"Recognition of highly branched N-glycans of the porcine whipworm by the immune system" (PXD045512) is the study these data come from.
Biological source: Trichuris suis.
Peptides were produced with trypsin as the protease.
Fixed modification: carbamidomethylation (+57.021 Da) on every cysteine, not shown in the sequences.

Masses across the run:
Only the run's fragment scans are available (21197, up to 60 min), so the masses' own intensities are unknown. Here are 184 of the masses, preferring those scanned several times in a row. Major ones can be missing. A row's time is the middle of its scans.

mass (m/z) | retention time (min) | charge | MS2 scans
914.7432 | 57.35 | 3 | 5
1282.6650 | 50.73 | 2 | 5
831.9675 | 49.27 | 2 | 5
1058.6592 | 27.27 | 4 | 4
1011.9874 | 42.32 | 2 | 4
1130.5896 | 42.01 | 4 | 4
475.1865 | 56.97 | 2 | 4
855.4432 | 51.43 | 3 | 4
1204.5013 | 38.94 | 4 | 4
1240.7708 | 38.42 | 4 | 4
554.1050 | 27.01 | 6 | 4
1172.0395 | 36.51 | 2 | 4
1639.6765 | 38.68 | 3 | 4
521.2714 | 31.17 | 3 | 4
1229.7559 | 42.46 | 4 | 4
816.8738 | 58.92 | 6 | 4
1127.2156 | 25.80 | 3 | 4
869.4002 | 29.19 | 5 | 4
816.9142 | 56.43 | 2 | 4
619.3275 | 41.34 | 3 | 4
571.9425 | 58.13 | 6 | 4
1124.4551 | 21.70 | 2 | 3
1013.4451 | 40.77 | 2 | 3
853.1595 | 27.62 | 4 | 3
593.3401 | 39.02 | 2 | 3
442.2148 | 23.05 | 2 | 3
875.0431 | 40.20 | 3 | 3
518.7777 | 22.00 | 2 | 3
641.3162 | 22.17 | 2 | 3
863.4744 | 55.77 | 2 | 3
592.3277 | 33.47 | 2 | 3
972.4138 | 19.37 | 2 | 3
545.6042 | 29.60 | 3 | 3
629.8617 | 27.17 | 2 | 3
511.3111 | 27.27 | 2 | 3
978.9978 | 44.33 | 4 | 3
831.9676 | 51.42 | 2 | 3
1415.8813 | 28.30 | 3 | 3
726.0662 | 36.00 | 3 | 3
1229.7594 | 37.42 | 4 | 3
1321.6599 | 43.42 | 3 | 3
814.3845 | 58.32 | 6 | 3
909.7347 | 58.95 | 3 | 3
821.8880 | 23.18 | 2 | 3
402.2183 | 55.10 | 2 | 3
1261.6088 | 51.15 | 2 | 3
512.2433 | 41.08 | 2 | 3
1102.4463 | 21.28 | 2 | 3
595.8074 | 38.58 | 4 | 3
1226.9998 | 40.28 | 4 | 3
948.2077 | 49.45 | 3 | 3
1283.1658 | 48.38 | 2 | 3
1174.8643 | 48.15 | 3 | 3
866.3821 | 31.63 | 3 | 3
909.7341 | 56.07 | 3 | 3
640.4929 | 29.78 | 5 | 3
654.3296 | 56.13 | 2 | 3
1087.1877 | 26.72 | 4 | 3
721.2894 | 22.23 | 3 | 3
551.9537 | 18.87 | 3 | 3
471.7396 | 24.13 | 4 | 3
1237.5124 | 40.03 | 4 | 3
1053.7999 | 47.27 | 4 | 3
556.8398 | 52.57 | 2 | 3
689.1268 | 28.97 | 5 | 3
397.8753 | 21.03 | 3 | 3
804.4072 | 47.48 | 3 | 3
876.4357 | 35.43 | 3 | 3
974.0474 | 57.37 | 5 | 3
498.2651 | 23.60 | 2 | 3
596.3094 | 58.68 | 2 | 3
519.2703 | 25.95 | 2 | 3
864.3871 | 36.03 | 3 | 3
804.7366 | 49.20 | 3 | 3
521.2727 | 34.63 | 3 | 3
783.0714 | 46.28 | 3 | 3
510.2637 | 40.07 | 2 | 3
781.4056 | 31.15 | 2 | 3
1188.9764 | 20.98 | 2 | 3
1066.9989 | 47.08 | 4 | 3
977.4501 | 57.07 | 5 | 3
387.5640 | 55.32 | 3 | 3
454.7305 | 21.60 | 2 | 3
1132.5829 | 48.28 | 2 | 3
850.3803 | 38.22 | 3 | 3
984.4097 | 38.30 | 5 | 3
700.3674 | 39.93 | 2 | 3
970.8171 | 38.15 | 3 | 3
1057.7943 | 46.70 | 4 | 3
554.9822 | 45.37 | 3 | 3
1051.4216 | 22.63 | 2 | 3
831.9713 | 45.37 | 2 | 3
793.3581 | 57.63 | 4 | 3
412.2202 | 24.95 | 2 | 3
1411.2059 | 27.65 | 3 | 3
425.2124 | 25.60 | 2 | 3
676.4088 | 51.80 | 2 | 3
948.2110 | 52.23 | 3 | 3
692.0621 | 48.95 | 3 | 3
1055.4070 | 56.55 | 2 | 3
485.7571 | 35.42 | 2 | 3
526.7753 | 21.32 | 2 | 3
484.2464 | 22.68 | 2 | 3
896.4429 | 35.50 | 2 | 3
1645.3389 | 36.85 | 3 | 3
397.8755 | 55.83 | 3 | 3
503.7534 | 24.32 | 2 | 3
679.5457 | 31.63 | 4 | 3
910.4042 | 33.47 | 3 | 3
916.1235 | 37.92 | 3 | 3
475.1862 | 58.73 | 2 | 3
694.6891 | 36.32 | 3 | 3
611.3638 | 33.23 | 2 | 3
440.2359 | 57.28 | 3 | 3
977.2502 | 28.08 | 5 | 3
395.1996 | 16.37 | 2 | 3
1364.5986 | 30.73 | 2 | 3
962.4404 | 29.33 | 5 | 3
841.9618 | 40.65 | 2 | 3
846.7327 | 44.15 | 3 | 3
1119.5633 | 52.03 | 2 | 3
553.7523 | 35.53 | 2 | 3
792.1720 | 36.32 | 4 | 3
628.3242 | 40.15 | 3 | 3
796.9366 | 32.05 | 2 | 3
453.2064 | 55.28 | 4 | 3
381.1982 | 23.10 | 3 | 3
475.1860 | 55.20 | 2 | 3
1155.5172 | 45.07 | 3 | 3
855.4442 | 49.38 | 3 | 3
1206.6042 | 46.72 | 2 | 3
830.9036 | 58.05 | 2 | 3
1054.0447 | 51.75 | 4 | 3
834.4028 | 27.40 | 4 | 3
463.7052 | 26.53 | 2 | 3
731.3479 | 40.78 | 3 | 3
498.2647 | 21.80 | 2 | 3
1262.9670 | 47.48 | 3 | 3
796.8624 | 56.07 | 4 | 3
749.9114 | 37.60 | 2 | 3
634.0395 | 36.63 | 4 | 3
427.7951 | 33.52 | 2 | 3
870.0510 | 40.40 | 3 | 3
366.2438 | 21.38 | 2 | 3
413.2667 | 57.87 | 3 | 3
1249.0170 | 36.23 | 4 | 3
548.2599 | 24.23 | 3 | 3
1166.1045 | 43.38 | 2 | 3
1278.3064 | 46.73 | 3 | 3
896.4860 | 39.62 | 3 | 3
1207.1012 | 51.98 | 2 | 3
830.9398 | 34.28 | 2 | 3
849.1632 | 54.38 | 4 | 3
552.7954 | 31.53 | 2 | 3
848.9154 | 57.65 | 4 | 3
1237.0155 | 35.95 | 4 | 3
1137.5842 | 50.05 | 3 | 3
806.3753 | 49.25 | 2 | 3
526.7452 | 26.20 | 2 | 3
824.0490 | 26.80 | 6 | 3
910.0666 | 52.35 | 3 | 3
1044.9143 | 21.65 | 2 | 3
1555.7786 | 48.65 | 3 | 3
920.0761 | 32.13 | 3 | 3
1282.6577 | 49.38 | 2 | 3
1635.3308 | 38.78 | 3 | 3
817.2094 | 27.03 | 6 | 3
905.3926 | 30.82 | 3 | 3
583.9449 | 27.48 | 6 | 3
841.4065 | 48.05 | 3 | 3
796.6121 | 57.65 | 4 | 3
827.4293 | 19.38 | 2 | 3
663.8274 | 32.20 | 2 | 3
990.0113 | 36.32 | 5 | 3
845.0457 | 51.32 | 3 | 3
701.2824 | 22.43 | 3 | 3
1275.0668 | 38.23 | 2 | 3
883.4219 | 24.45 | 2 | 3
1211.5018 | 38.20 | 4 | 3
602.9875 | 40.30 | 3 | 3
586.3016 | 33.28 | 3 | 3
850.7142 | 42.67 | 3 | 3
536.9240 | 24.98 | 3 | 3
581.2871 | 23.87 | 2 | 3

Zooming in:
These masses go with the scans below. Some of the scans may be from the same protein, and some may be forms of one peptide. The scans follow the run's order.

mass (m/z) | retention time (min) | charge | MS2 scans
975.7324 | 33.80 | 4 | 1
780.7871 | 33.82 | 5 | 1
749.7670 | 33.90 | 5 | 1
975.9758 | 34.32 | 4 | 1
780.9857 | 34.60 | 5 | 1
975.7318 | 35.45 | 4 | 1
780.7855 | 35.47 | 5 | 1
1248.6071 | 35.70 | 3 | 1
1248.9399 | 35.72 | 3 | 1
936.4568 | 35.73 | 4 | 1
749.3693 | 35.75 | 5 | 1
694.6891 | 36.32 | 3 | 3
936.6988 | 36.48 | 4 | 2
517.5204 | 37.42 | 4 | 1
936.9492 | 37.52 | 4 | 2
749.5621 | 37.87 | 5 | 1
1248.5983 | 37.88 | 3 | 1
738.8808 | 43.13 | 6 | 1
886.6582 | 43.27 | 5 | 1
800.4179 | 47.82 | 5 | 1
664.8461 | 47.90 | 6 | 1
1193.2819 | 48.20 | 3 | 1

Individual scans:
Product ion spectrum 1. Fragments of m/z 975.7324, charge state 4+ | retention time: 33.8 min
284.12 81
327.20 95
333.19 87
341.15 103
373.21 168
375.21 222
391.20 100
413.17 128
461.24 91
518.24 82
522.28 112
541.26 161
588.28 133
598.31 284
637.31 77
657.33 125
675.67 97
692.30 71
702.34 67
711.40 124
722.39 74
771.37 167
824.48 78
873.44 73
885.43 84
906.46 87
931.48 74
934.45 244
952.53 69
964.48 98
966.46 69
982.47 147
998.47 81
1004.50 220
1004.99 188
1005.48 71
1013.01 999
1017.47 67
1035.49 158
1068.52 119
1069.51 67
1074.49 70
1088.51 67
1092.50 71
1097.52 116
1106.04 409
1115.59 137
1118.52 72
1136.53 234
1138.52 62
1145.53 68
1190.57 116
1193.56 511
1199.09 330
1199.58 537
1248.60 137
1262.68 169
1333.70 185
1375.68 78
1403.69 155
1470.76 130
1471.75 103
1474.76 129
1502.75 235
Fragment ions:
* 284.12 = internal GEP
* 333.19 = y3
* 341.15 = internal GEPG
* 461.24 = y4
* 518.24 = b9++
* 588.28 = b11-H2O++
* 598.31 = y5
* 637.31 = b12-NH3++
* 657.33 = b6
* 675.67 = y18+++
* 702.34 = b13++
* 711.40 = y6
* 771.37 = b7
* 824.48 = y7
* 873.44 = b16++
* 885.43 = y15++
* 934.45 = b8
* 952.53 = y8
* 964.48 = y17++
* 1004.50 = y18-NH3++
* 1013.01 = y18++
* 1017.47 = b9-H2O
* 1035.49 = b9
* 1068.52 = y19-H2O++
* 1097.52 = y20-NH3++
* 1106.04 = y20++
* 1115.59 = y9
* 1118.52 = b10-H2O
* 1136.53 = b10
* 1190.57 = y21-NH3++
* 1193.56 = b11
* 1199.09 = y21++
* 1199.58 = y21++ iso1
* 1248.60 = y22++
* 1262.68 = y10
* 1333.70 = y11
* 1403.69 = b13
* 1470.76 = y12
* 1474.76 = a14
* 1502.75 = b14
Top candidate: RSGEQVNYTTGPIVWGEPGTNGQHAFYQLIHQGTR as its M+1 isotope
How sure: 0.99

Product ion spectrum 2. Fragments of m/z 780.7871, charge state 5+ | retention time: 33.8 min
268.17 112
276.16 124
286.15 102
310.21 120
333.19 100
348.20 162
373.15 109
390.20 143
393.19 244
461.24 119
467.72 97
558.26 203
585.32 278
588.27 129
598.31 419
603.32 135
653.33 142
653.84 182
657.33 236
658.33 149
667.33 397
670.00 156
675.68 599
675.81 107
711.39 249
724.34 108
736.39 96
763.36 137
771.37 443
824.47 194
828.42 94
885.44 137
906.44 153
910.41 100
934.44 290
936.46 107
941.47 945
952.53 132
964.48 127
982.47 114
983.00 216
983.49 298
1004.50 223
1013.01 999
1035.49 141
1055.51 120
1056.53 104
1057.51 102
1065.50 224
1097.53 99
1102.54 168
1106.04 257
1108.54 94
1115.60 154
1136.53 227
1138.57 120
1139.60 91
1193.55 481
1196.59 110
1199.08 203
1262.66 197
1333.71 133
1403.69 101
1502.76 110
Fragment ions:
* 268.17 = internal GPI
* 286.15 = internal VW
* 310.21 = internal PIV
* 333.19 = y3
* 467.72 = b8++
* 558.26 = b5
* 588.27 = b11-H2O++
* 598.31 = y5
* 657.33 = b6
* 675.68 = y18+++
* 711.39 = y6
* 771.37 = b7
* 824.47 = y7
* 828.42 = y14++
* 885.44 = y15++
* 906.44 = a8
* 934.44 = b8
* 952.53 = y8
* 964.48 = y17++
* 1004.50 = y18-NH3++
* 1013.01 = y18++
* 1035.49 = b9
* 1097.53 = y20-NH3++
* 1106.04 = y20++
* 1108.54 = a10
* 1115.60 = y9
* 1136.53 = b10
* 1193.55 = b11
* 1199.08 = y21++
* 1262.66 = y10
* 1333.71 = y11
* 1403.69 = b13
* 1502.76 = b14
Top candidate: RSGEQVNYTTGPIVWGEPGTNGQHAFYQLIHQGTR as its M+1 isotope
How sure: 0.99

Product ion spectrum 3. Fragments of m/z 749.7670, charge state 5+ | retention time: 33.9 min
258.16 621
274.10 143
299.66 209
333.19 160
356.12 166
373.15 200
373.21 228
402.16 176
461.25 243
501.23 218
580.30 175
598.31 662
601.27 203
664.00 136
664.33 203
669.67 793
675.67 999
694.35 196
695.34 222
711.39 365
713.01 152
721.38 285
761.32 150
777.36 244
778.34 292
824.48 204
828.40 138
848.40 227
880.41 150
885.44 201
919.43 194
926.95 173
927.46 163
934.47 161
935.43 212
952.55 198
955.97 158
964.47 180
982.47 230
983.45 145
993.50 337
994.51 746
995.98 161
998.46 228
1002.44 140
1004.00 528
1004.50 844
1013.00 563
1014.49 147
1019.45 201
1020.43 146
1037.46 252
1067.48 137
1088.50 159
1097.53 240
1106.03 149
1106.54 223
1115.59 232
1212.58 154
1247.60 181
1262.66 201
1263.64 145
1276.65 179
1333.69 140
Fragment ions:
* 258.16 = y2-H2O
* 274.10 = b3
* 299.66 = y5++
* 333.19 = y3
* 373.15 = internal WGE
* 402.16 = b4
* 461.25 = y4
* 501.23 = b5
* 580.30 = y5-H2O
* 598.31 = y5
* 675.67 = y18+++
* 694.35 = y6-NH3
* 711.39 = y6
* 761.32 = b7-NH3
* 778.34 = b7
* 824.48 = y7
* 885.44 = y15++
* 926.95 = y16-H2O++
* 927.46 = y16-NH3++
* 952.55 = y8
* 955.97 = y17-NH3++
* 964.47 = y17++
* 1004.00 = y18-H2O++
* 1004.50 = y18-NH3++
* 1013.00 = y18++
* 1019.45 = b10-H2O
* 1020.43 = b10-NH3
* 1037.46 = b10
* 1097.53 = y20-NH3++
* 1106.03 = y20++
* 1115.59 = y9
* 1247.60 = b12
* 1262.66 = y10
* 1333.69 = y11
Top candidate: SGEQVNYTTGPIVWGEPGTNGQHAFYQLIHQGTR as its M+2 isotope
How sure: 0.99

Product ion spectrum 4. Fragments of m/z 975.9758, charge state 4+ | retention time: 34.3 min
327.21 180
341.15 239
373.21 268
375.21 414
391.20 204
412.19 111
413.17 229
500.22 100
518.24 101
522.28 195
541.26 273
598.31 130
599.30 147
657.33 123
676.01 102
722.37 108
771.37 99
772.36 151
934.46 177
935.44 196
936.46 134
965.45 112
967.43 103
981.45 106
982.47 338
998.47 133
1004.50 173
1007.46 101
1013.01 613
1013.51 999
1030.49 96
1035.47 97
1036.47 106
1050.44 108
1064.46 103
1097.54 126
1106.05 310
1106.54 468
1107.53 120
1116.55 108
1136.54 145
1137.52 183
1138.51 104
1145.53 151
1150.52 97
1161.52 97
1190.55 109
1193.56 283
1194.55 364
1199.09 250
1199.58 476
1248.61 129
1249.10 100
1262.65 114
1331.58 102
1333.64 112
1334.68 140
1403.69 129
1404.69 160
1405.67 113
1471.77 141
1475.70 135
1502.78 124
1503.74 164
Fragment ions:
* 341.15 = internal GEPG
* 412.19 = b4-H2O
* 598.31 = y5
* 657.33 = b6
* 772.36 = b7
* 935.44 = b8
* 1004.50 = y18-NH3++
* 1013.01 = y18++
* 1013.51 = y18++ iso1
* 1036.47 = b9
* 1097.54 = y20-NH3++
* 1106.05 = y20++
* 1137.52 = b10
* 1190.55 = y21-NH3++
* 1194.55 = b11
* 1199.09 = y21++
* 1248.61 = y22++
* 1262.65 = y10
* 1404.69 = b13
* 1503.74 = b14
Top candidate: RSGEQVN[+0.9840]YTTGPIVWGEPGTNGQHAFYQLIHQGTR as its M+1 isotope
How sure: 0.65
Not ruled out: RSGEQVNYTTGPIVWGEPGTNGQHAFYQLIHQ[+0.9840]GTR as its M+1 isotope - 0.10; RSGEQVNYTTGPIVWGEPGTN[+0.9840]GQHAFYQLIHQGTR as its M+1 isotope - 0.05; RSGEQVNYTTGPIVWGEPGTNGQHAFYQ[+0.9840]LIHQGTR as its M+1 isotope - 0.05

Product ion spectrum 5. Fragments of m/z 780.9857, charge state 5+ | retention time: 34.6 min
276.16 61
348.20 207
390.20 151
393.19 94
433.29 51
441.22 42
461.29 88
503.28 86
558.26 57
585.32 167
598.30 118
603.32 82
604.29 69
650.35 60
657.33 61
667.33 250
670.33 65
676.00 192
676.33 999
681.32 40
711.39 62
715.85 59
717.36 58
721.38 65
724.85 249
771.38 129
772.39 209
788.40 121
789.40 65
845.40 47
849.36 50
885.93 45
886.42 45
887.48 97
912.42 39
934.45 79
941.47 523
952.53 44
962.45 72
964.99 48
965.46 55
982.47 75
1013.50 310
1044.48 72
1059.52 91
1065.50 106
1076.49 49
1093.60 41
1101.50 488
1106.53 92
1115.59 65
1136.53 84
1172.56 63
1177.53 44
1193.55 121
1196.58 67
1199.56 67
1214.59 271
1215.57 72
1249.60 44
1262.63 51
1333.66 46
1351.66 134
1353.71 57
Fragment ions:
* 558.26 = b5
* 598.30 = y5
* 657.33 = b6
* 676.00 = y18+++
* 711.39 = y6
* 771.38 = b7
* 772.39 = b7 iso1
* 885.93 = y15++
* 934.45 = b8
* 952.53 = y8
* 964.99 = y17++
* 1013.50 = y18++
* 1065.50 = b20++
* 1106.53 = y20++
* 1115.59 = y9
* 1136.53 = b10
* 1193.55 = b11
* 1199.56 = y21++
* 1215.57 = b23++
Top candidate: RSGEQVNYTTGPIVWGEPGTN[+0.9840]GQHAFYQLIHQGTR as its M+1 isotope
How sure: 0.85
Not ruled out: RSGEQVNYTTGPIVWGEPGTNGQ[+0.9840]HAFYQLIHQGTR as its M+1 isotope - 0.05

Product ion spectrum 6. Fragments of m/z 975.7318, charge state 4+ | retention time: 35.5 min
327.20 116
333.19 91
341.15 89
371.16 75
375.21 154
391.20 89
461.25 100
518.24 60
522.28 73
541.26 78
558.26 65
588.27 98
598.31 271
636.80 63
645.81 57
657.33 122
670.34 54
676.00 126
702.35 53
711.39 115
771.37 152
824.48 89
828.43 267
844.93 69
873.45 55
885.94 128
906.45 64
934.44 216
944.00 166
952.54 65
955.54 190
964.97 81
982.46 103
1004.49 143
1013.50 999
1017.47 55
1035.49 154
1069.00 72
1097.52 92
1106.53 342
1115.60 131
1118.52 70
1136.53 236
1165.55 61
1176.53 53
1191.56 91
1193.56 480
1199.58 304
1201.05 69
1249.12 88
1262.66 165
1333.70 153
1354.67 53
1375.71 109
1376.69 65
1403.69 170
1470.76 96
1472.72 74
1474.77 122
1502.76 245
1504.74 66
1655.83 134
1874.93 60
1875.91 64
Fragment ions:
* 333.19 = y3
* 341.15 = internal GEPG
* 371.16 = internal PGTN[+0.9840]
* 461.25 = y4
* 518.24 = b9++
* 558.26 = b5
* 588.27 = b11-H2O++
* 598.31 = y5
* 636.80 = b12-H2O++
* 645.81 = b12++
* 657.33 = b6
* 676.00 = y18+++
* 702.35 = b13++
* 711.39 = y6
* 771.37 = b7
* 824.48 = y7
* 828.43 = y14++
* 844.93 = b15++
* 873.45 = b16++
* 885.94 = y15++
* 906.45 = a8
* 934.44 = b8
* 952.54 = y8
* 964.97 = y17++
* 1004.49 = y18-H2O++
* 1013.50 = y18++
* 1017.47 = b9-H2O
* 1035.49 = b9
* 1097.52 = y20-H2O++
* 1106.53 = y20++
* 1115.60 = y9
* 1118.52 = b10-H2O
* 1136.53 = b10
* 1176.53 = b11-NH3
* 1193.56 = b11
* 1199.58 = y21++
* 1249.12 = y22++
* 1262.66 = y10
* 1333.70 = y11
* 1375.71 = a13
* 1403.69 = b13
* 1470.76 = y12
* 1474.77 = a14
* 1502.76 = b14
* 1655.83 = y14
Top candidate: RSGEQVNYTTGPIVWGEPGTN[+0.9840]GQHAFYQLIHQGTR
How sure: 0.98

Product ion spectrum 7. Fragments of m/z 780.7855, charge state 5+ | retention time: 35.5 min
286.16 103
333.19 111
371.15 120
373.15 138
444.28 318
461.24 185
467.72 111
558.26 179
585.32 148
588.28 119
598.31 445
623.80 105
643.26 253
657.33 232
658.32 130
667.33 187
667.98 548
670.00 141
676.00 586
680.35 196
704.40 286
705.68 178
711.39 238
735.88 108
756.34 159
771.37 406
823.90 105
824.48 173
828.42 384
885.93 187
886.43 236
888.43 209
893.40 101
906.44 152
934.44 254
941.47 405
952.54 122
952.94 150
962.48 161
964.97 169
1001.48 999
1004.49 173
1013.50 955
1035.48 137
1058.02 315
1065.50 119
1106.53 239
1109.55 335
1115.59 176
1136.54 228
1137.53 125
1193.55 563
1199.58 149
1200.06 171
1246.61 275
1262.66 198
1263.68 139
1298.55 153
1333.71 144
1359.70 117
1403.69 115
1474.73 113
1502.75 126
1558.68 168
The same neutral mass as scan 6, in a different charge state and at about the same time. The peaks in common include scan 6's y11, y14++, y15++, y17++, y18++, y18+++, y20++ and y21++.
Fragment ions:
* 286.16 = internal VW
* 333.19 = y3
* 371.15 = internal PGTN[+0.9840]
* 373.15 = internal WGE
* 461.24 = y4
* 467.72 = b8++
* 558.26 = b5
* 588.28 = b11-H2O++
* 598.31 = y5
* 657.33 = b6
* 676.00 = y18+++
* 711.39 = y6
* 735.88 = y12++
* 771.37 = b7
* 824.48 = y7
* 828.42 = y14++
* 885.93 = y15++
* 886.43 = y15++ iso1
* 906.44 = a8
* 934.44 = b8
* 952.54 = y8
* 964.97 = y17++
* 1004.49 = y18-H2O++
* 1013.50 = y18++
* 1035.48 = b9
* 1065.50 = b20++
* 1106.53 = y20++
* 1115.59 = y9
* 1136.54 = b10
* 1193.55 = b11
* 1199.58 = y21++
* 1262.66 = y10
* 1333.71 = y11
* 1403.69 = b13
* 1474.73 = y27-H2O++
* 1502.75 = b14
Top candidate: RSGEQVNYTTGPIVWGEPGTN[+0.9840]GQHAFYQLIHQGTR
How sure: 0.98

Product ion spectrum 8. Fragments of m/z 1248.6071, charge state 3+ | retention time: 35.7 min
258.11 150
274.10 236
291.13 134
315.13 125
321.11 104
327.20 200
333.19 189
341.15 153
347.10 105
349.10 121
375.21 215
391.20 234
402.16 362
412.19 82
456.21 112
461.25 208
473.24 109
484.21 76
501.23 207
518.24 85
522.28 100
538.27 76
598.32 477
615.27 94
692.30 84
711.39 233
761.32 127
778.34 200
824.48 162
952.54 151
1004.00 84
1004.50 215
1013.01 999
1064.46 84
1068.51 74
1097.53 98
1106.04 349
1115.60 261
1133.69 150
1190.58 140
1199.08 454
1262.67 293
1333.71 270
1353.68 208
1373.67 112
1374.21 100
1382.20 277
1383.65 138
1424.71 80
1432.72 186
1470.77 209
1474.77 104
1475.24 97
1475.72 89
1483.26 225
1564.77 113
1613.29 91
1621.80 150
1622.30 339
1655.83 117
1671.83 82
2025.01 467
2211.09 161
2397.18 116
Fragment ions:
* 258.11 = internal EQ
* 274.10 = b3
* 315.13 = internal GEQ
* 333.19 = y3
* 341.15 = internal GEPG
* 402.16 = b4
* 461.25 = y4
* 473.24 = a5
* 484.21 = b5-NH3
* 501.23 = b5
* 598.32 = y5
* 615.27 = b6
* 711.39 = y6
* 761.32 = b7-NH3
* 778.34 = b7
* 824.48 = y7
* 952.54 = y8
* 1004.00 = y18-H2O++
* 1004.50 = y18-NH3++
* 1013.01 = y18++
* 1068.51 = y19-H2O++
* 1097.53 = y20-NH3++
* 1106.04 = y20++
* 1115.60 = y9
* 1190.58 = y21-NH3++
* 1199.08 = y21++
* 1262.67 = y10
* 1333.71 = y11
* 1353.68 = y24++
* 1373.67 = y25-NH3++
* 1382.20 = y25++
* 1432.72 = y26++
* 1470.77 = y12
* 1483.26 = y27++
* 1564.77 = y28++
* 1613.29 = y29-NH3++
* 1621.80 = y29++
* 1622.30 = y29++ iso1
* 1655.83 = y14
* 2025.01 = y18
* 2211.09 = y20
* 2397.18 = y21
Top candidate: SGEQVNYTTGPIVWGEPGTNGQHAFYQLIHQGTR as its M+1 isotope
How sure: 0.99

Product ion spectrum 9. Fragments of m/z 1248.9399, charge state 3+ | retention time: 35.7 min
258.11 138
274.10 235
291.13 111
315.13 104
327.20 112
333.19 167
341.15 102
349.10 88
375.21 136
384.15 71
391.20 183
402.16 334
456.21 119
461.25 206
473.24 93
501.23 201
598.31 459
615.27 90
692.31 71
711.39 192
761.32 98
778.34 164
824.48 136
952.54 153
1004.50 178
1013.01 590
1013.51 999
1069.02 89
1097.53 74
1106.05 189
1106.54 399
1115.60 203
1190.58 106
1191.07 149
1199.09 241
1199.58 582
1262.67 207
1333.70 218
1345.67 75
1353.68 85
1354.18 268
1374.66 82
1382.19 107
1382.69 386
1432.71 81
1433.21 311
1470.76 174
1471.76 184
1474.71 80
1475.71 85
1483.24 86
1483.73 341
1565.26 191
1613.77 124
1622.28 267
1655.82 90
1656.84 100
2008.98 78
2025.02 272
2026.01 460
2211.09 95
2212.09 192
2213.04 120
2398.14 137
Fragment ions:
* 258.11 = internal EQ
* 274.10 = b3
* 315.13 = internal GEQ
* 333.19 = y3
* 341.15 = internal GEPG
* 384.15 = b4-H2O
* 402.16 = b4
* 461.25 = y4
* 473.24 = a5
* 501.23 = b5
* 615.27 = b6
* 711.39 = y6
* 761.32 = b7-NH3
* 778.34 = b7
* 824.48 = y7
* 952.54 = y8
* 1004.50 = y18-H2O++
* 1013.51 = y18++
* 1069.02 = y19-H2O++
* 1097.53 = y20-H2O++
* 1106.54 = y20++
* 1115.60 = y9
* 1191.07 = y21-NH3++
* 1199.58 = y21++
* 1262.67 = y10
* 1333.70 = y11
* 1345.67 = y24-NH3++
* 1354.18 = y24++
* 1382.69 = y25++
* 1433.21 = y26++
* 1470.76 = y12
* 1471.76 = y12 iso1
* 1483.73 = y27++
* 1565.26 = y28++
* 1613.77 = y29-NH3++
* 1622.28 = y29++
* 2008.98 = y18-NH3
* 2026.01 = y18
* 2398.14 = y21
Top candidate: SGEQVNYTTGPIVWGEPGTN[+0.9840]GQHAFYQLIHQGTR as its M+1 isotope
How sure: 0.80
Not ruled out: SGEQVNYTTGPIVWGEPGTNGQ[+0.9840]HAFYQLIHQGTR as its M+1 isotope - 0.10

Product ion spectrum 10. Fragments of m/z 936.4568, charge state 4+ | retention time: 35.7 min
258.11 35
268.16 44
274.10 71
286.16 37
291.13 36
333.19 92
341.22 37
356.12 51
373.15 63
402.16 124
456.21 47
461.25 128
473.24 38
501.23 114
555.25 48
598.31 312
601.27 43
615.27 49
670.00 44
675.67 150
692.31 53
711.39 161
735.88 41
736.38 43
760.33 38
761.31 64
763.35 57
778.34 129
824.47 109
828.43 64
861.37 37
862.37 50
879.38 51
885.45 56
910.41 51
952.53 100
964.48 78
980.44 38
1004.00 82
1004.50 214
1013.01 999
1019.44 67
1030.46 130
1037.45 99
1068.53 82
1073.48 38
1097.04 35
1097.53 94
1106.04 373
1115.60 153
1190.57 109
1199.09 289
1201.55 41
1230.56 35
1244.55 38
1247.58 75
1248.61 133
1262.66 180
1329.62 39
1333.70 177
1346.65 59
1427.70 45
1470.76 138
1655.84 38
Compared with scan 7, the neutral mass is about 157.09 Da lighter. Shared peaks include that scan's y6, y7, y8, y9, y10, y11, y12++ and y14++.
Fragment ions:
* 258.11 = internal EQ
* 268.16 = internal GPI
* 274.10 = b3
* 286.16 = internal VW
* 333.19 = y3
* 373.15 = internal WGE
* 402.16 = b4
* 461.25 = y4
* 473.24 = a5
* 501.23 = b5
* 555.25 = internal PGTNGQ
* 598.31 = y5
* 615.27 = b6
* 675.67 = y18+++
* 711.39 = y6
* 735.88 = y12++
* 736.38 = y12++ iso1
* 760.33 = b7-H2O
* 761.31 = b7-NH3
* 778.34 = b7
* 824.47 = y7
* 828.43 = y14++
* 861.37 = b8-H2O
* 862.37 = b8-NH3
* 879.38 = b8
* 885.45 = y15++
* 952.53 = y8
* 964.48 = y17++
* 980.44 = b9
* 1004.00 = y18-H2O++
* 1004.50 = y18-NH3++
* 1013.01 = y18++
* 1019.44 = b10-H2O
* 1037.45 = b10
* 1068.53 = y19-H2O++
* 1097.04 = y20-H2O++
* 1097.53 = y20-NH3++
* 1106.04 = y20++
* 1115.60 = y9
* 1190.57 = y21-NH3++
* 1199.09 = y21++
* 1230.56 = b12-NH3
* 1247.58 = b12
* 1248.61 = y22++
* 1262.66 = y10
* 1329.62 = b13-NH3
* 1333.70 = y11
* 1346.65 = b13
* 1470.76 = y12
* 1655.84 = y14
Top candidate: SGEQVNYTTGPIVWGEPGTNGQHAFYQLIHQGTR
How sure: 0.99

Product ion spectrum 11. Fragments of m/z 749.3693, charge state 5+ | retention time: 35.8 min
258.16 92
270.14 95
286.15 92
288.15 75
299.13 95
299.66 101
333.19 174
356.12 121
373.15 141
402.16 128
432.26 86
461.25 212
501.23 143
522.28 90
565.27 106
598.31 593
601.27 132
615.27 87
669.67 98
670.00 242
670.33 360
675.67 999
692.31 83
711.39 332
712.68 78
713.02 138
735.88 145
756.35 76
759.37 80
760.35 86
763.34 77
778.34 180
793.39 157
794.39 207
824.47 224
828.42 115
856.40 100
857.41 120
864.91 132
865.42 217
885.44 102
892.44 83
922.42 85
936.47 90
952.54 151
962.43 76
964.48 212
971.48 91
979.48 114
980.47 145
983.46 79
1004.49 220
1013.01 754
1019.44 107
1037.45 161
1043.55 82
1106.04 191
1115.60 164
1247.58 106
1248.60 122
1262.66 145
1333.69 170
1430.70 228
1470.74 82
Same neutral mass as scan 10, at another charge and at about the same time. Recurring here: that scan's y12++, y14++, y15++, y17++, y18++, y18+++, y20++ and y22++.
Fragment ions:
* 258.16 = y2-H2O
* 286.15 = internal VW
* 299.66 = y5++
* 333.19 = y3
* 373.15 = internal WGE
* 402.16 = b4
* 461.25 = y4
* 501.23 = b5
* 598.31 = y5
* 615.27 = b6
* 675.67 = y18+++
* 711.39 = y6
* 735.88 = y12++
* 778.34 = b7
* 824.47 = y7
* 828.42 = y14++
* 885.44 = y15++
* 952.54 = y8
* 962.43 = b9-H2O
* 964.48 = y17++
* 1004.49 = y18-NH3++
* 1013.01 = y18++
* 1019.44 = b10-H2O
* 1037.45 = b10
* 1106.04 = y20++
* 1115.60 = y9
* 1247.58 = b12
* 1248.60 = y22++
* 1262.66 = y10
* 1333.69 = y11
* 1470.74 = y12
Top candidate: SGEQVNYTTGPIVWGEPGTNGQHAFYQLIHQGTR
How sure: 0.99

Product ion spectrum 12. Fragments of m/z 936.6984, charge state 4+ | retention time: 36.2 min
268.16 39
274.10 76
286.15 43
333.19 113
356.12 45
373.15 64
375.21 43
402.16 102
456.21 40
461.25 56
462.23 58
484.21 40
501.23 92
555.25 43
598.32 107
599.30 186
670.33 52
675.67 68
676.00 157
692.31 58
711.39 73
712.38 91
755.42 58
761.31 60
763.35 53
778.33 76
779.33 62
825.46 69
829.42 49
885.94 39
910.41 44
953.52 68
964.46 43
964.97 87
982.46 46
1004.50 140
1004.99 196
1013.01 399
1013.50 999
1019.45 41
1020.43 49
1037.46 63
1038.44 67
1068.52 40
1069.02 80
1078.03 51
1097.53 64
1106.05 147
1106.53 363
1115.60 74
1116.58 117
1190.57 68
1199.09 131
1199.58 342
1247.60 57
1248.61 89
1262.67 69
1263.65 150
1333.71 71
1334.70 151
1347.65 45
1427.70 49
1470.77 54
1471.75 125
Relative to scan 11, the neutral mass is about 0.95 Da heavier. Recurring here: that scan's b4, b5, b7, b10, b12 and y3. Shifted by that mass, divided by the ion's charge: that scan's y15++ to 885.94, y17++ to 964.97, y18++ to 1013.50, y18+++ to 676.00, y20++ to 1106.53.
Fragment ions:
* 268.16 = internal GPI
* 274.10 = b3
* 286.15 = internal VW
* 333.19 = y3
* 373.15 = internal WGE
* 402.16 = b4
* 462.23 = y4
* 484.21 = b5-NH3
* 501.23 = b5
* 555.25 = internal PGTNGQ
* 599.30 = y5
* 676.00 = y18+++
* 712.38 = y6
* 761.31 = b7-NH3
* 778.33 = b7
* 825.46 = y7
* 885.94 = y15++
* 953.52 = y8
* 964.97 = y17++
* 1004.50 = y18-H2O++
* 1004.99 = y18-NH3++
* 1013.50 = y18++
* 1019.45 = b10-H2O
* 1020.43 = b10-NH3
* 1037.46 = b10
* 1069.02 = y19-H2O++
* 1078.03 = y19++
* 1097.53 = y20-H2O++
* 1106.53 = y20++
* 1116.58 = y9
* 1190.57 = b33+++
* 1199.58 = y21++
* 1247.60 = b12
* 1248.61 = prec+++
* 1263.65 = y10
* 1334.70 = y11
* 1471.75 = y12
Top candidate: SGEQVNYTTGPIVWGEPGTNGQHAFYQLIHQ[+0.9840]GTR
How sure: 0.95

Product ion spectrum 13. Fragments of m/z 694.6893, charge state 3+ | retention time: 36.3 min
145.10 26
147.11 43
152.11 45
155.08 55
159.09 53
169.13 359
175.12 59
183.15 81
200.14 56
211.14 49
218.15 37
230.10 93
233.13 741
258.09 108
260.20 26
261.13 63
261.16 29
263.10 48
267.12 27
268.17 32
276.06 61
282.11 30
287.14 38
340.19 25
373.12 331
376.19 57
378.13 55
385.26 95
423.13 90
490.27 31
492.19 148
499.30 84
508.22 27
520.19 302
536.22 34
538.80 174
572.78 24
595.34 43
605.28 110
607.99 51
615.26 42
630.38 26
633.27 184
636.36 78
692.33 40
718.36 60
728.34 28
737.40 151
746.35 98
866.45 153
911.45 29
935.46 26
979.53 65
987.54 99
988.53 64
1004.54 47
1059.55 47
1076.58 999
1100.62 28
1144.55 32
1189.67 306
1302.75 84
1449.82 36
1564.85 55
Fragment ions:
* 175.12 = y1
* 183.15 = internal IP-CO
* 211.14 = internal IP
* 230.10 = internal PC-CO
* 233.13 = a2
* 258.09 = internal PC
* 261.13 = b2
* 261.16 = internal FI
* 263.10 = internal DF
* 276.06 = internal CD
* 340.19 = internal PIE
* 373.12 = internal PCD
* 376.19 = internal DFI
* 385.26 = y3
* 423.13 = internal CDF
* 490.27 = y8++
* 499.30 = y4
* 520.19 = internal PCDF
* 536.22 = internal CDFI
* 538.80 = y9++
* 595.34 = y10++
* 607.99 = y15+++
* 633.27 = internal PCDFI
* 636.36 = y5
* 692.33 = internal PIETHN
* 737.40 = y6
* 746.35 = internal PCDFIL
* 866.45 = y7
* 979.53 = y8
* 1059.55 = y9-NH3
* 1076.58 = y9
* 1189.67 = y10
* 1302.75 = y11
* 1449.82 = y12
* 1564.85 = y13
Top candidate: M[+15.9949]IPCDFILPIETHNPIR
How sure: 0.99

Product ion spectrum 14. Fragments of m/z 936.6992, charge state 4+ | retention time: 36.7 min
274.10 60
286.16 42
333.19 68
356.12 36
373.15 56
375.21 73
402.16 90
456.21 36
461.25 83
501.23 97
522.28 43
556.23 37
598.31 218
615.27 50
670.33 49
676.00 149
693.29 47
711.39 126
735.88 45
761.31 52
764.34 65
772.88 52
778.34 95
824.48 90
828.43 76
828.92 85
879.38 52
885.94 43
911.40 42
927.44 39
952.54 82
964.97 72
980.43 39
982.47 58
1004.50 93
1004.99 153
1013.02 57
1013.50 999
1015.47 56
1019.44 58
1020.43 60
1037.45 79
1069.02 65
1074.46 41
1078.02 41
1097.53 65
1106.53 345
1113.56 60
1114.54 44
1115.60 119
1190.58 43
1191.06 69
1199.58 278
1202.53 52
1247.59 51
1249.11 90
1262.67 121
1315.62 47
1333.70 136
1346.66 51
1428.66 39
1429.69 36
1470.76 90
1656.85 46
The same precursor as scan 12. A modification may sit on another residue here, which would move the fragments between the two sites. Recurring here: scan 12's y3, y15++, y17++, y18++, y18+++, y19++, y20++ and y21++.
Fragment ions:
* 274.10 = b3
* 286.16 = internal VW
* 333.19 = y3
* 373.15 = internal WGE
* 402.16 = b4
* 461.25 = y4
* 501.23 = b5
* 556.23 = internal PGTN[+0.9840]GQ
* 598.31 = y5
* 615.27 = b6
* 676.00 = y18+++
* 711.39 = y6
* 735.88 = y12++
* 761.31 = b7-NH3
* 778.34 = b7
* 824.48 = y7
* 828.43 = y14++
* 879.38 = b8
* 885.94 = y15++
* 927.44 = y16-H2O++
* 952.54 = y8
* 964.97 = y17++
* 980.43 = b9
* 1004.50 = y18-H2O++
* 1004.99 = y18-NH3++
* 1013.50 = y18++
* 1019.44 = b10-H2O
* 1020.43 = b10-NH3
* 1037.45 = b10
* 1069.02 = y19-H2O++
* 1078.02 = y19++
* 1097.53 = y20-H2O++
* 1106.53 = y20++
* 1115.60 = y9
* 1190.58 = b33+++
* 1191.06 = y21-NH3++
* 1199.58 = y21++
* 1247.59 = b12
* 1249.11 = y22++
* 1262.67 = y10
* 1333.70 = y11
* 1346.66 = b13
* 1470.76 = y12
Top candidate: SGEQVNYTTGPIVWGEPGTN[+0.9840]GQHAFYQLIHQGTR
How sure: 0.65
Not ruled out: SGEQVNYTTGPIVWGEPGTNGQ[+0.9840]HAFYQLIHQGTR - 0.30
Localization is not certain.

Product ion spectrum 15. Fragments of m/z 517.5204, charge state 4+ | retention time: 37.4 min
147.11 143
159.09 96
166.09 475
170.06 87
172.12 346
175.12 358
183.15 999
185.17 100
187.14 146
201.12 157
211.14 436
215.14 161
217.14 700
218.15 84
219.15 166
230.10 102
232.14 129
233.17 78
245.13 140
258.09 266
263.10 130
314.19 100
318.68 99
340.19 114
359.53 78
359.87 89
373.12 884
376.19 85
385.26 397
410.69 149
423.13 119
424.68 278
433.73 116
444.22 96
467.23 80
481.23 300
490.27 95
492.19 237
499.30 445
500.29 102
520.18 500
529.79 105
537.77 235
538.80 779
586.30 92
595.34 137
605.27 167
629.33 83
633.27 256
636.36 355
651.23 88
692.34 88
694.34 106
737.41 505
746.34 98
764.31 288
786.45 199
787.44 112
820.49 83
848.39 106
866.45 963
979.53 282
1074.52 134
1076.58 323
Fragment ions:
* 175.12 = y1
* 183.15 = internal IP-CO
* 211.14 = internal IP
* 217.14 = a2
* 230.10 = internal PC-CO
* 245.13 = b2
* 258.09 = internal PC
* 263.10 = internal DF
* 314.19 = a3
* 318.68 = y5++
* 340.19 = internal PIE
* 359.53 = y9+++
* 359.87 = y9+++ iso1
* 373.12 = internal PCD
* 376.19 = internal DFI
* 385.26 = y3
* 423.13 = internal CDF
* 433.73 = y7++
* 490.27 = y8++
* 499.30 = y4
* 520.18 = internal PCDF
* 529.79 = y9-H2O++
* 538.80 = y9++
* 595.34 = y10++
* 633.27 = internal PCDFI
* 636.36 = y5
* 692.34 = internal PIETHN
* 737.41 = y6
* 764.31 = b6
* 866.45 = y7
* 979.53 = y8
* 1076.58 = y9
Top candidate: MIPCDFILPIETHNPIR as its M+1 isotope
How sure: 0.99

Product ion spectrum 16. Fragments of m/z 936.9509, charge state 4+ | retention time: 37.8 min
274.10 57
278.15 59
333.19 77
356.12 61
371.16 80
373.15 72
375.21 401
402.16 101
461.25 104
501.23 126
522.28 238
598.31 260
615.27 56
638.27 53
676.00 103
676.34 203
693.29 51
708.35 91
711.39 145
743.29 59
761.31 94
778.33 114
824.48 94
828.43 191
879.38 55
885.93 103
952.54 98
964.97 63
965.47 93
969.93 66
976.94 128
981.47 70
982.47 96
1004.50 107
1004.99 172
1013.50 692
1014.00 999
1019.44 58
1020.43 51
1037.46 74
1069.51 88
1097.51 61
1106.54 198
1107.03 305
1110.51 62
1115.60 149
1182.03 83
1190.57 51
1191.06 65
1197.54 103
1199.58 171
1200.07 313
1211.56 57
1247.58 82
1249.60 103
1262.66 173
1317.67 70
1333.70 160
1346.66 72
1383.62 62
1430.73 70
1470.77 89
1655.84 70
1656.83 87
Fragment ions:
* 274.10 = b3
* 333.19 = y3
* 371.16 = internal PGTN[+0.9840]
* 373.15 = internal WGE
* 402.16 = b4
* 461.25 = y4
* 501.23 = b5
* 598.31 = y5
* 615.27 = b6
* 676.00 = y18+++
* 676.34 = y18+++ iso1
* 711.39 = y6
* 761.31 = b7-NH3
* 778.33 = b7
* 824.48 = y7
* 828.43 = y14++
* 879.38 = b8
* 885.93 = y15++
* 952.54 = y8
* 964.97 = y17++
* 965.47 = y17++ iso1
* 1004.50 = y18-H2O++
* 1004.99 = y18-NH3++
* 1013.50 = y18++
* 1014.00 = y18++ iso1
* 1019.44 = b10-H2O
* 1020.43 = b10-NH3
* 1037.46 = b10
* 1069.51 = y19-NH3++
* 1097.51 = y20-H2O++
* 1106.54 = y20++
* 1107.03 = y20++ iso1
* 1115.60 = y9
* 1190.57 = b33+++
* 1191.06 = y21-NH3++
* 1197.54 = b23-NH3++
* 1199.58 = y21++
* 1200.07 = y21++ iso1
* 1247.58 = b12
* 1262.66 = y10
* 1333.70 = y11
* 1346.66 = b13
* 1470.77 = y12
* 1655.84 = y14
Top candidate: SGEQVNYTTGPIVWGEPGTN[+0.9840]GQHAFYQLIHQGTR as its M+1 isotope
How sure: 0.90

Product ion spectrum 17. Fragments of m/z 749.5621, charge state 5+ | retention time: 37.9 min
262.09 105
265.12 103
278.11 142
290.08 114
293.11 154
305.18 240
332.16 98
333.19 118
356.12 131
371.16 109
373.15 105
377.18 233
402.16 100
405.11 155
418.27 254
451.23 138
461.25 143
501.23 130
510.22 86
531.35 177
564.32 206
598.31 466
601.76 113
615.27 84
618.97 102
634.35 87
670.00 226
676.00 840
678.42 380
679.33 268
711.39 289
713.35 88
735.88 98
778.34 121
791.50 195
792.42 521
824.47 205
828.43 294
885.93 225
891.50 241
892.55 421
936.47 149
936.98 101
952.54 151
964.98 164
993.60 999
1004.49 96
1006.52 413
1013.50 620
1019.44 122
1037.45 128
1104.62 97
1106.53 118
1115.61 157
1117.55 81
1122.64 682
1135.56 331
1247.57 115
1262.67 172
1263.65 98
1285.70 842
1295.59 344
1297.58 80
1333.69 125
Same neutral mass as scan 12, at another charge, but 2 min later. A modification may sit on another residue here, which would move the fragments between the two sites. Recurring here: scan 12's b10, b12, y3, y15++, y17++, y18++, y18+++ and y20++.
Fragment ions:
* 333.19 = y3
* 371.16 = internal PGTN[+0.9840]
* 373.15 = internal WGE
* 377.18 = internal VNY
* 402.16 = b4
* 461.25 = y4
* 501.23 = b5
* 598.31 = y5
* 615.27 = b6
* 676.00 = y18+++
* 711.39 = y6
* 735.88 = y12++
* 778.34 = b7
* 824.47 = y7
* 828.43 = y14++
* 885.93 = y15++
* 936.47 = y16++
* 952.54 = y8
* 964.98 = y17++
* 1004.49 = y18-H2O++
* 1013.50 = y18++
* 1019.44 = b10-H2O
* 1037.45 = b10
* 1106.53 = y20++
* 1115.61 = y9
* 1247.57 = b12
* 1262.67 = y10
* 1333.69 = y11
Top candidate: SGEQVNYTTGPIVWGEPGTN[+0.9840]GQHAFYQLIHQGTR
How sure: 0.95

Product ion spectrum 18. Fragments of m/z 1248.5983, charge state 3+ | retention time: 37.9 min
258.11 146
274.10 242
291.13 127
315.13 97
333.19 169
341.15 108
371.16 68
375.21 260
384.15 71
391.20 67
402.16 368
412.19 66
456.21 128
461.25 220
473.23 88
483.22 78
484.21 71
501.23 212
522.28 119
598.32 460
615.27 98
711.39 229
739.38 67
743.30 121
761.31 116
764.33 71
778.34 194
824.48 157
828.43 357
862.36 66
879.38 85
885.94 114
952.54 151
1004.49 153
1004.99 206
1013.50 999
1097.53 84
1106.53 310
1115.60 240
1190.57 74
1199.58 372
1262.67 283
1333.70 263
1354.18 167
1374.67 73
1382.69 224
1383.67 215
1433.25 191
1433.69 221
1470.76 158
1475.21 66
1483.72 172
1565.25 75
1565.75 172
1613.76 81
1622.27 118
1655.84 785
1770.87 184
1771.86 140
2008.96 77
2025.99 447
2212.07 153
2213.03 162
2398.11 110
The same neutral mass as scan 17, in a different charge state and at about the same time. Recurring here: that scan's y8, y9, y10, y11, y14++, y15++, y18++ and y20++.
Fragment ions:
* 258.11 = internal EQ
* 274.10 = b3
* 315.13 = internal GEQ
* 333.19 = y3
* 341.15 = internal GEPG
* 384.15 = b4-H2O
* 402.16 = b4
* 461.25 = y4
* 473.23 = a5
* 483.22 = b5-H2O
* 484.21 = b5-NH3
* 501.23 = b5
* 598.32 = y5
* 615.27 = b6
* 711.39 = y6
* 761.31 = b7-NH3
* 778.34 = b7
* 824.48 = y7
* 828.43 = y14++
* 862.36 = b8-NH3
* 879.38 = b8
* 885.94 = y15++
* 952.54 = y8
* 1004.49 = y18-H2O++
* 1004.99 = y18-NH3++
* 1013.50 = y18++
* 1097.53 = y20-H2O++
* 1106.53 = y20++
* 1115.60 = y9
* 1190.57 = y21-H2O++
* 1199.58 = y21++
* 1262.67 = y10
* 1333.70 = y11
* 1354.18 = y24++
* 1382.69 = y25++
* 1470.76 = y12
* 1475.21 = y27-NH3++
* 1483.72 = y27++
* 1565.25 = y28++
* 1565.75 = y28++ iso1
* 1613.76 = y29-NH3++
* 1622.27 = y29++
* 1655.84 = y14
* 1770.87 = y15
* 2008.96 = y18-NH3
* 2025.99 = y18
* 2212.07 = y20
* 2398.11 = y21
Top candidate: SGEQVNYTTGPIVWGEPGTN[+0.9840]GQHAFYQLIHQGTR
How sure: 0.99

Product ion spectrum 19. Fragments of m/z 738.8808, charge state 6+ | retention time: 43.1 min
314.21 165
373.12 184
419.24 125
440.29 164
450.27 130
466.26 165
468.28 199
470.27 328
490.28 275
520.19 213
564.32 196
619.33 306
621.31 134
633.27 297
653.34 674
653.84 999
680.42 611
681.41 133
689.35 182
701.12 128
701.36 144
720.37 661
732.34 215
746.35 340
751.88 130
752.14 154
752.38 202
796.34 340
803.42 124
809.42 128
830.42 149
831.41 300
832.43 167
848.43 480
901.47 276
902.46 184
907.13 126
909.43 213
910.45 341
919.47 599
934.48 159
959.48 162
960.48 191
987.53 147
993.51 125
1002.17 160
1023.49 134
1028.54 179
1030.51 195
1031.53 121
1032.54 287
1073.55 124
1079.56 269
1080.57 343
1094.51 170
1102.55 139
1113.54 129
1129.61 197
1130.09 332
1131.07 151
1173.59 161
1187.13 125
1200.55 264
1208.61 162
Fragment ions:
* 373.12 = internal PCD
* 419.24 = y3
* 490.28 = y4
* 520.19 = internal PCDF
* 619.33 = y5
* 633.27 = internal PCDFI
* 653.34 = y17+++
* 720.37 = y6
* 746.35 = internal PCDFIL
* 830.42 = y7-H2O
* 831.41 = y7-NH3
* 848.43 = y7
* 901.47 = y8-H2O
* 902.46 = y8-NH3
* 919.47 = y8
* 1032.54 = y9
Top candidate: MIPCDFILPIETHNPIRN[+0.9840]GLHHEILTANFLAQTEALMR as its M+1 isotope
How sure: 0.40
Not ruled out: MIPCDFILPIETHN[+0.9840]PIRNGLHHEILTANFLAQTEALMR as its M+1 isotope - 0.05; MIPCDFILPIETHNPIRNGLHHEILTAN[+0.9840]FLAQTEALMR as its M+1 isotope - 0.05; MIPCDFILPIETHNPIRNGLHHEILTANFLAQTEALMR as its M+2 isotope - 0.05
A deamidated peptide is hard to tell from a heavier isotope of the unmodified one.

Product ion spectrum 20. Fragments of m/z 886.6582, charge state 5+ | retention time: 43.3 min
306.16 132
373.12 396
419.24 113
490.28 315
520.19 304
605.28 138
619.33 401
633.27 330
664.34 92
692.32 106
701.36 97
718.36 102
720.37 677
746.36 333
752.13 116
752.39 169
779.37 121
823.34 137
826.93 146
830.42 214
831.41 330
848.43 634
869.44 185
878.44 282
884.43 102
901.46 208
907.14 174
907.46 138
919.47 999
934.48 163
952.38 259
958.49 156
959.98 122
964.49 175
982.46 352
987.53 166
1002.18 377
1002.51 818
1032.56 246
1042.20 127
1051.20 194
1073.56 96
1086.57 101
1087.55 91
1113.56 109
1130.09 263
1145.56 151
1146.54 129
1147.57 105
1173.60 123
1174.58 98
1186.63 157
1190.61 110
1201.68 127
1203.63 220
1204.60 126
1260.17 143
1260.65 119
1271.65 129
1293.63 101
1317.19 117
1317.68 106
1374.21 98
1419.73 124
Fragment ions:
* 306.16 = y2
* 373.12 = internal PCD
* 419.24 = y3
* 490.28 = y4
* 520.19 = internal PCDF
* 619.33 = y5
* 633.27 = internal PCDFI
* 720.37 = y6
* 746.36 = internal PCDFIL
* 830.42 = y7-H2O
* 848.43 = y7
* 901.46 = y8-H2O
* 919.47 = y8
* 1032.56 = y9
* 1190.61 = y21++
Top candidate: MIPCDFILPIETHNPIRN[+0.9840]GLHHEILTANFLAQTEALMR as its M+2 isotope
How sure: 0.65
Not ruled out: MIPCDFILPIETHNPIRNGLHHEILTAN[+0.9840]FLAQTEALMR as its M+2 isotope - 0.10; MIPCDFILPIETHNPIRNGLHHEILTANFLAQTEALMR as its M+3 isotope - 0.10
A deamidated peptide is hard to tell from a heavier isotope of the unmodified one.

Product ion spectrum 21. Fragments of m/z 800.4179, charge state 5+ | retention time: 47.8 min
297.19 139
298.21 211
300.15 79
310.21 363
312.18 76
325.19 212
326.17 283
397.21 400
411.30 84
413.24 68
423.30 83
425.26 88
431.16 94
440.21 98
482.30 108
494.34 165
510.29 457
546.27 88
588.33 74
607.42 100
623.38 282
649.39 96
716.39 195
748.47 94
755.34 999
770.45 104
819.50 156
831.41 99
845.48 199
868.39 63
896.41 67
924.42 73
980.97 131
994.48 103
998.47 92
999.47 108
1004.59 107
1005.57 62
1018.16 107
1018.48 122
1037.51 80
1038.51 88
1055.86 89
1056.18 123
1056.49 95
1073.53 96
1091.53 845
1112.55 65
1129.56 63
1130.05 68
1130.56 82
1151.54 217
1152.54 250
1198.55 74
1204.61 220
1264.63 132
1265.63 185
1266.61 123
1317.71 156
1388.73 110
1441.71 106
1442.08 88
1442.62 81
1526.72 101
Fragment ions:
* 297.19 = a3
* 298.21 = internal ILA
* 310.21 = internal IPV
* 312.18 = y2
* 325.19 = b3
* 411.30 = internal ILAL
* 423.30 = internal IPVI
* 425.26 = y3
* 494.34 = internal PVILA
* 546.27 = y8++
* 588.33 = y4
* 607.42 = internal PVILAL
* 716.39 = y5
* 831.41 = y6
* 994.48 = y7
* 1073.53 = y8-H2O
* 1091.53 = y8
* 1204.61 = y9
* 1266.61 = y20++
* 1317.71 = y10
* 1388.73 = y11
Top candidate: NIPVILALIGIWYHNFFGCE[+14.0157]THALLPYDQYLHR
How sure: 0.35

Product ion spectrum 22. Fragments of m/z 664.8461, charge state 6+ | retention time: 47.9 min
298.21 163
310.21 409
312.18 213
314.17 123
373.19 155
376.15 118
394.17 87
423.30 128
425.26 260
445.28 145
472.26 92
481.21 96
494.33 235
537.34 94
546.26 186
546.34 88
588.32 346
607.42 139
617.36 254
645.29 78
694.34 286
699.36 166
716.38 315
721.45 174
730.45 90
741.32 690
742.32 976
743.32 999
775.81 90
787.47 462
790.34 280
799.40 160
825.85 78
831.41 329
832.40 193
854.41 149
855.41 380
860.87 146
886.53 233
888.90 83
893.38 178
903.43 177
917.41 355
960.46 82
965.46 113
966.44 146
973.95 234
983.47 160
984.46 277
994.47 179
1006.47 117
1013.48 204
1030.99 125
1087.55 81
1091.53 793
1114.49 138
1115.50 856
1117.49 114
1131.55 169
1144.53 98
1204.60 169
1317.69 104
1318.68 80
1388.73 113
Fragment ions:
* 298.21 = internal ILA
* 310.21 = internal IPV
* 312.18 = y2
* 376.15 = internal PYD
* 423.30 = internal IPVI
* 425.26 = y3
* 494.33 = internal PVILA
* 537.34 = b5
* 546.26 = y8++
* 588.32 = y4
* 607.42 = internal PVILAL
* 699.36 = y5-NH3
* 716.38 = y5
* 721.45 = b7
* 831.41 = y6
* 994.47 = y7
* 1091.53 = y8
* 1204.60 = y9
* 1317.69 = y10
* 1388.73 = y11
Top candidate: NIPVILALIGIWYHNFFGCETHALLPYDQYLHR
How sure: 0.90

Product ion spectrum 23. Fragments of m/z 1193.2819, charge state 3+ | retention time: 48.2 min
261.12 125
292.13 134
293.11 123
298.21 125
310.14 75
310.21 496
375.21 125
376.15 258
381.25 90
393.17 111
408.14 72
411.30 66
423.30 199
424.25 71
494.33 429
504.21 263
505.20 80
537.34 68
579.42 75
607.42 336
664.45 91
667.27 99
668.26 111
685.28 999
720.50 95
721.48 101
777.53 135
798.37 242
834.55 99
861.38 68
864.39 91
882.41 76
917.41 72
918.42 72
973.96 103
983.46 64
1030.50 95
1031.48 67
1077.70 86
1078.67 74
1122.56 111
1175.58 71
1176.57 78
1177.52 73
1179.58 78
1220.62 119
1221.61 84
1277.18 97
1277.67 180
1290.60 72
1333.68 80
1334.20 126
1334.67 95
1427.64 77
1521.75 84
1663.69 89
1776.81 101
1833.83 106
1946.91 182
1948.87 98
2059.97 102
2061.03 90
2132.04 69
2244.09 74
Fragment ions:
* 292.13 = y2-H2O
* 293.11 = y2-NH3
* 298.21 = internal ILA
* 310.14 = y2
* 310.21 = internal IPV
* 376.15 = internal PYD
* 408.14 = y3-NH3
* 411.30 = internal ILAL
* 423.30 = internal IPVI
* 424.25 = b4
* 494.33 = internal PVILA
* 504.21 = internal PYDQ
* 537.34 = b5
* 607.42 = internal PVILAL
* 667.27 = y5-H2O
* 668.26 = y5-NH3
* 685.28 = y5
* 798.37 = y6
* 834.55 = b8
* 1221.61 = b21-NH3++
* 1334.20 = b23++
Top candidate: NIPVILALIGIWYHNFFGCETHALLPYDQY
How sure: 0.60

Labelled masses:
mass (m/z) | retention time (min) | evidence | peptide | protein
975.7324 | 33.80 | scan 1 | RSGEQVNYTTGPIVWGEPGTNGQHAFYQLIHQGTR as its M+1 isotope | Glucose-6-phosphate isomerase (A0A085M671)
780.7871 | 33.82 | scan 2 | RSGEQVNYTTGPIVWGEPGTNGQHAFYQLIHQGTR as its M+1 isotope | Glucose-6-phosphate isomerase (A0A085M671)
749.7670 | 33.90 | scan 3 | SGEQVNYTTGPIVWGEPGTNGQHAFYQLIHQGTR as its M+2 isotope | Glucose-6-phosphate isomerase (A0A085M671)
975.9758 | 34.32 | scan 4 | RSGEQVN[+0.9840]YTTGPIVWGEPGTNGQHAFYQLIHQGTR as its M+1 isotope (uncertain) | Glucose-6-phosphate isomerase (A0A085M671)
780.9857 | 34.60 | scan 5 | RSGEQVNYTTGPIVWGEPGTN[+0.9840]GQHAFYQLIHQGTR as its M+1 isotope | Glucose-6-phosphate isomerase (A0A085M671)
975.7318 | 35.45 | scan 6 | RSGEQVNYTTGPIVWGEPGTN[+0.9840]GQHAFYQLIHQGTR | Glucose-6-phosphate isomerase (A0A085M671)
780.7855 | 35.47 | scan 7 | RSGEQVNYTTGPIVWGEPGTN[+0.9840]GQHAFYQLIHQGTR | Glucose-6-phosphate isomerase (A0A085M671)
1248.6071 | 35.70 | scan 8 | SGEQVNYTTGPIVWGEPGTNGQHAFYQLIHQGTR as its M+1 isotope | Glucose-6-phosphate isomerase (A0A085M671)
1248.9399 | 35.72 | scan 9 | SGEQVNYTTGPIVWGEPGTN[+0.9840]GQHAFYQLIHQGTR as its M+1 isotope (uncertain) | Glucose-6-phosphate isomerase (A0A085M671)
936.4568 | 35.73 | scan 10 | SGEQVNYTTGPIVWGEPGTNGQHAFYQLIHQGTR | Glucose-6-phosphate isomerase (A0A085M671)
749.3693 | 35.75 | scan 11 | SGEQVNYTTGPIVWGEPGTNGQHAFYQLIHQGTR | Glucose-6-phosphate isomerase (A0A085M671)
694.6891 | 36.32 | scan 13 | M[+15.9949]IPCDFILPIETHNPIR | Glucose-6-phosphate isomerase (A0A085M671)
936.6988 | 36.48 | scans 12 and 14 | SGEQVNYTTGPIVWGEPGTNGQHAFYQLIHQ[+0.9840]GTR | Glucose-6-phosphate isomerase (A0A085M671)
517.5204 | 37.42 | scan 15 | MIPCDFILPIETHNPIR as its M+1 isotope | Glucose-6-phosphate isomerase (A0A085M671)
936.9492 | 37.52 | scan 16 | SGEQVNYTTGPIVWGEPGTN[+0.9840]GQHAFYQLIHQGTR as its M+1 isotope | Glucose-6-phosphate isomerase (A0A085M671)
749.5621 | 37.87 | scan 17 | SGEQVNYTTGPIVWGEPGTN[+0.9840]GQHAFYQLIHQGTR | Glucose-6-phosphate isomerase (A0A085M671)
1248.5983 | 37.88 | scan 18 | SGEQVNYTTGPIVWGEPGTN[+0.9840]GQHAFYQLIHQGTR | Glucose-6-phosphate isomerase (A0A085M671)
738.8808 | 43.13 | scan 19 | MIPCDFILPIETHNPIRN[+0.9840]GLHHEILTANFLAQTEALMR as its M+1 isotope (only a guess) | Glucose-6-phosphate isomerase (A0A085M671), if the peptide is right
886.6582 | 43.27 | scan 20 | MIPCDFILPIETHNPIRN[+0.9840]GLHHEILTANFLAQTEALMR as its M+2 isotope (uncertain) | Glucose-6-phosphate isomerase (A0A085M671)
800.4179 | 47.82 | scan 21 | NIPVILALIGIWYHNFFGCE[+14.0157]THALLPYDQYLHR (only a guess) | Glucose-6-phosphate isomerase (A0A085M671), if the peptide is right
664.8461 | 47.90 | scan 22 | NIPVILALIGIWYHNFFGCETHALLPYDQYLHR | Glucose-6-phosphate isomerase (A0A085M671)
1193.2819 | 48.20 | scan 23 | NIPVILALIGIWYHNFFGCETHALLPYDQY (uncertain) | Glucose-6-phosphate isomerase (A0A085M671), if the peptide is right

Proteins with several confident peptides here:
- Scans 1, 2, 3, 4, 5, 6, 7, 8, 9, 10, 11, 12, 13, 14, 15, 16, 17, 18, 20 and 22: 5 peptides of Glucose-6-phosphate isomerase (M513_06373, A0A085M671). These scans cover residues 465-497 and 516-588 of its 1108 residues. Scans 19, 21 and 23 may belong here too.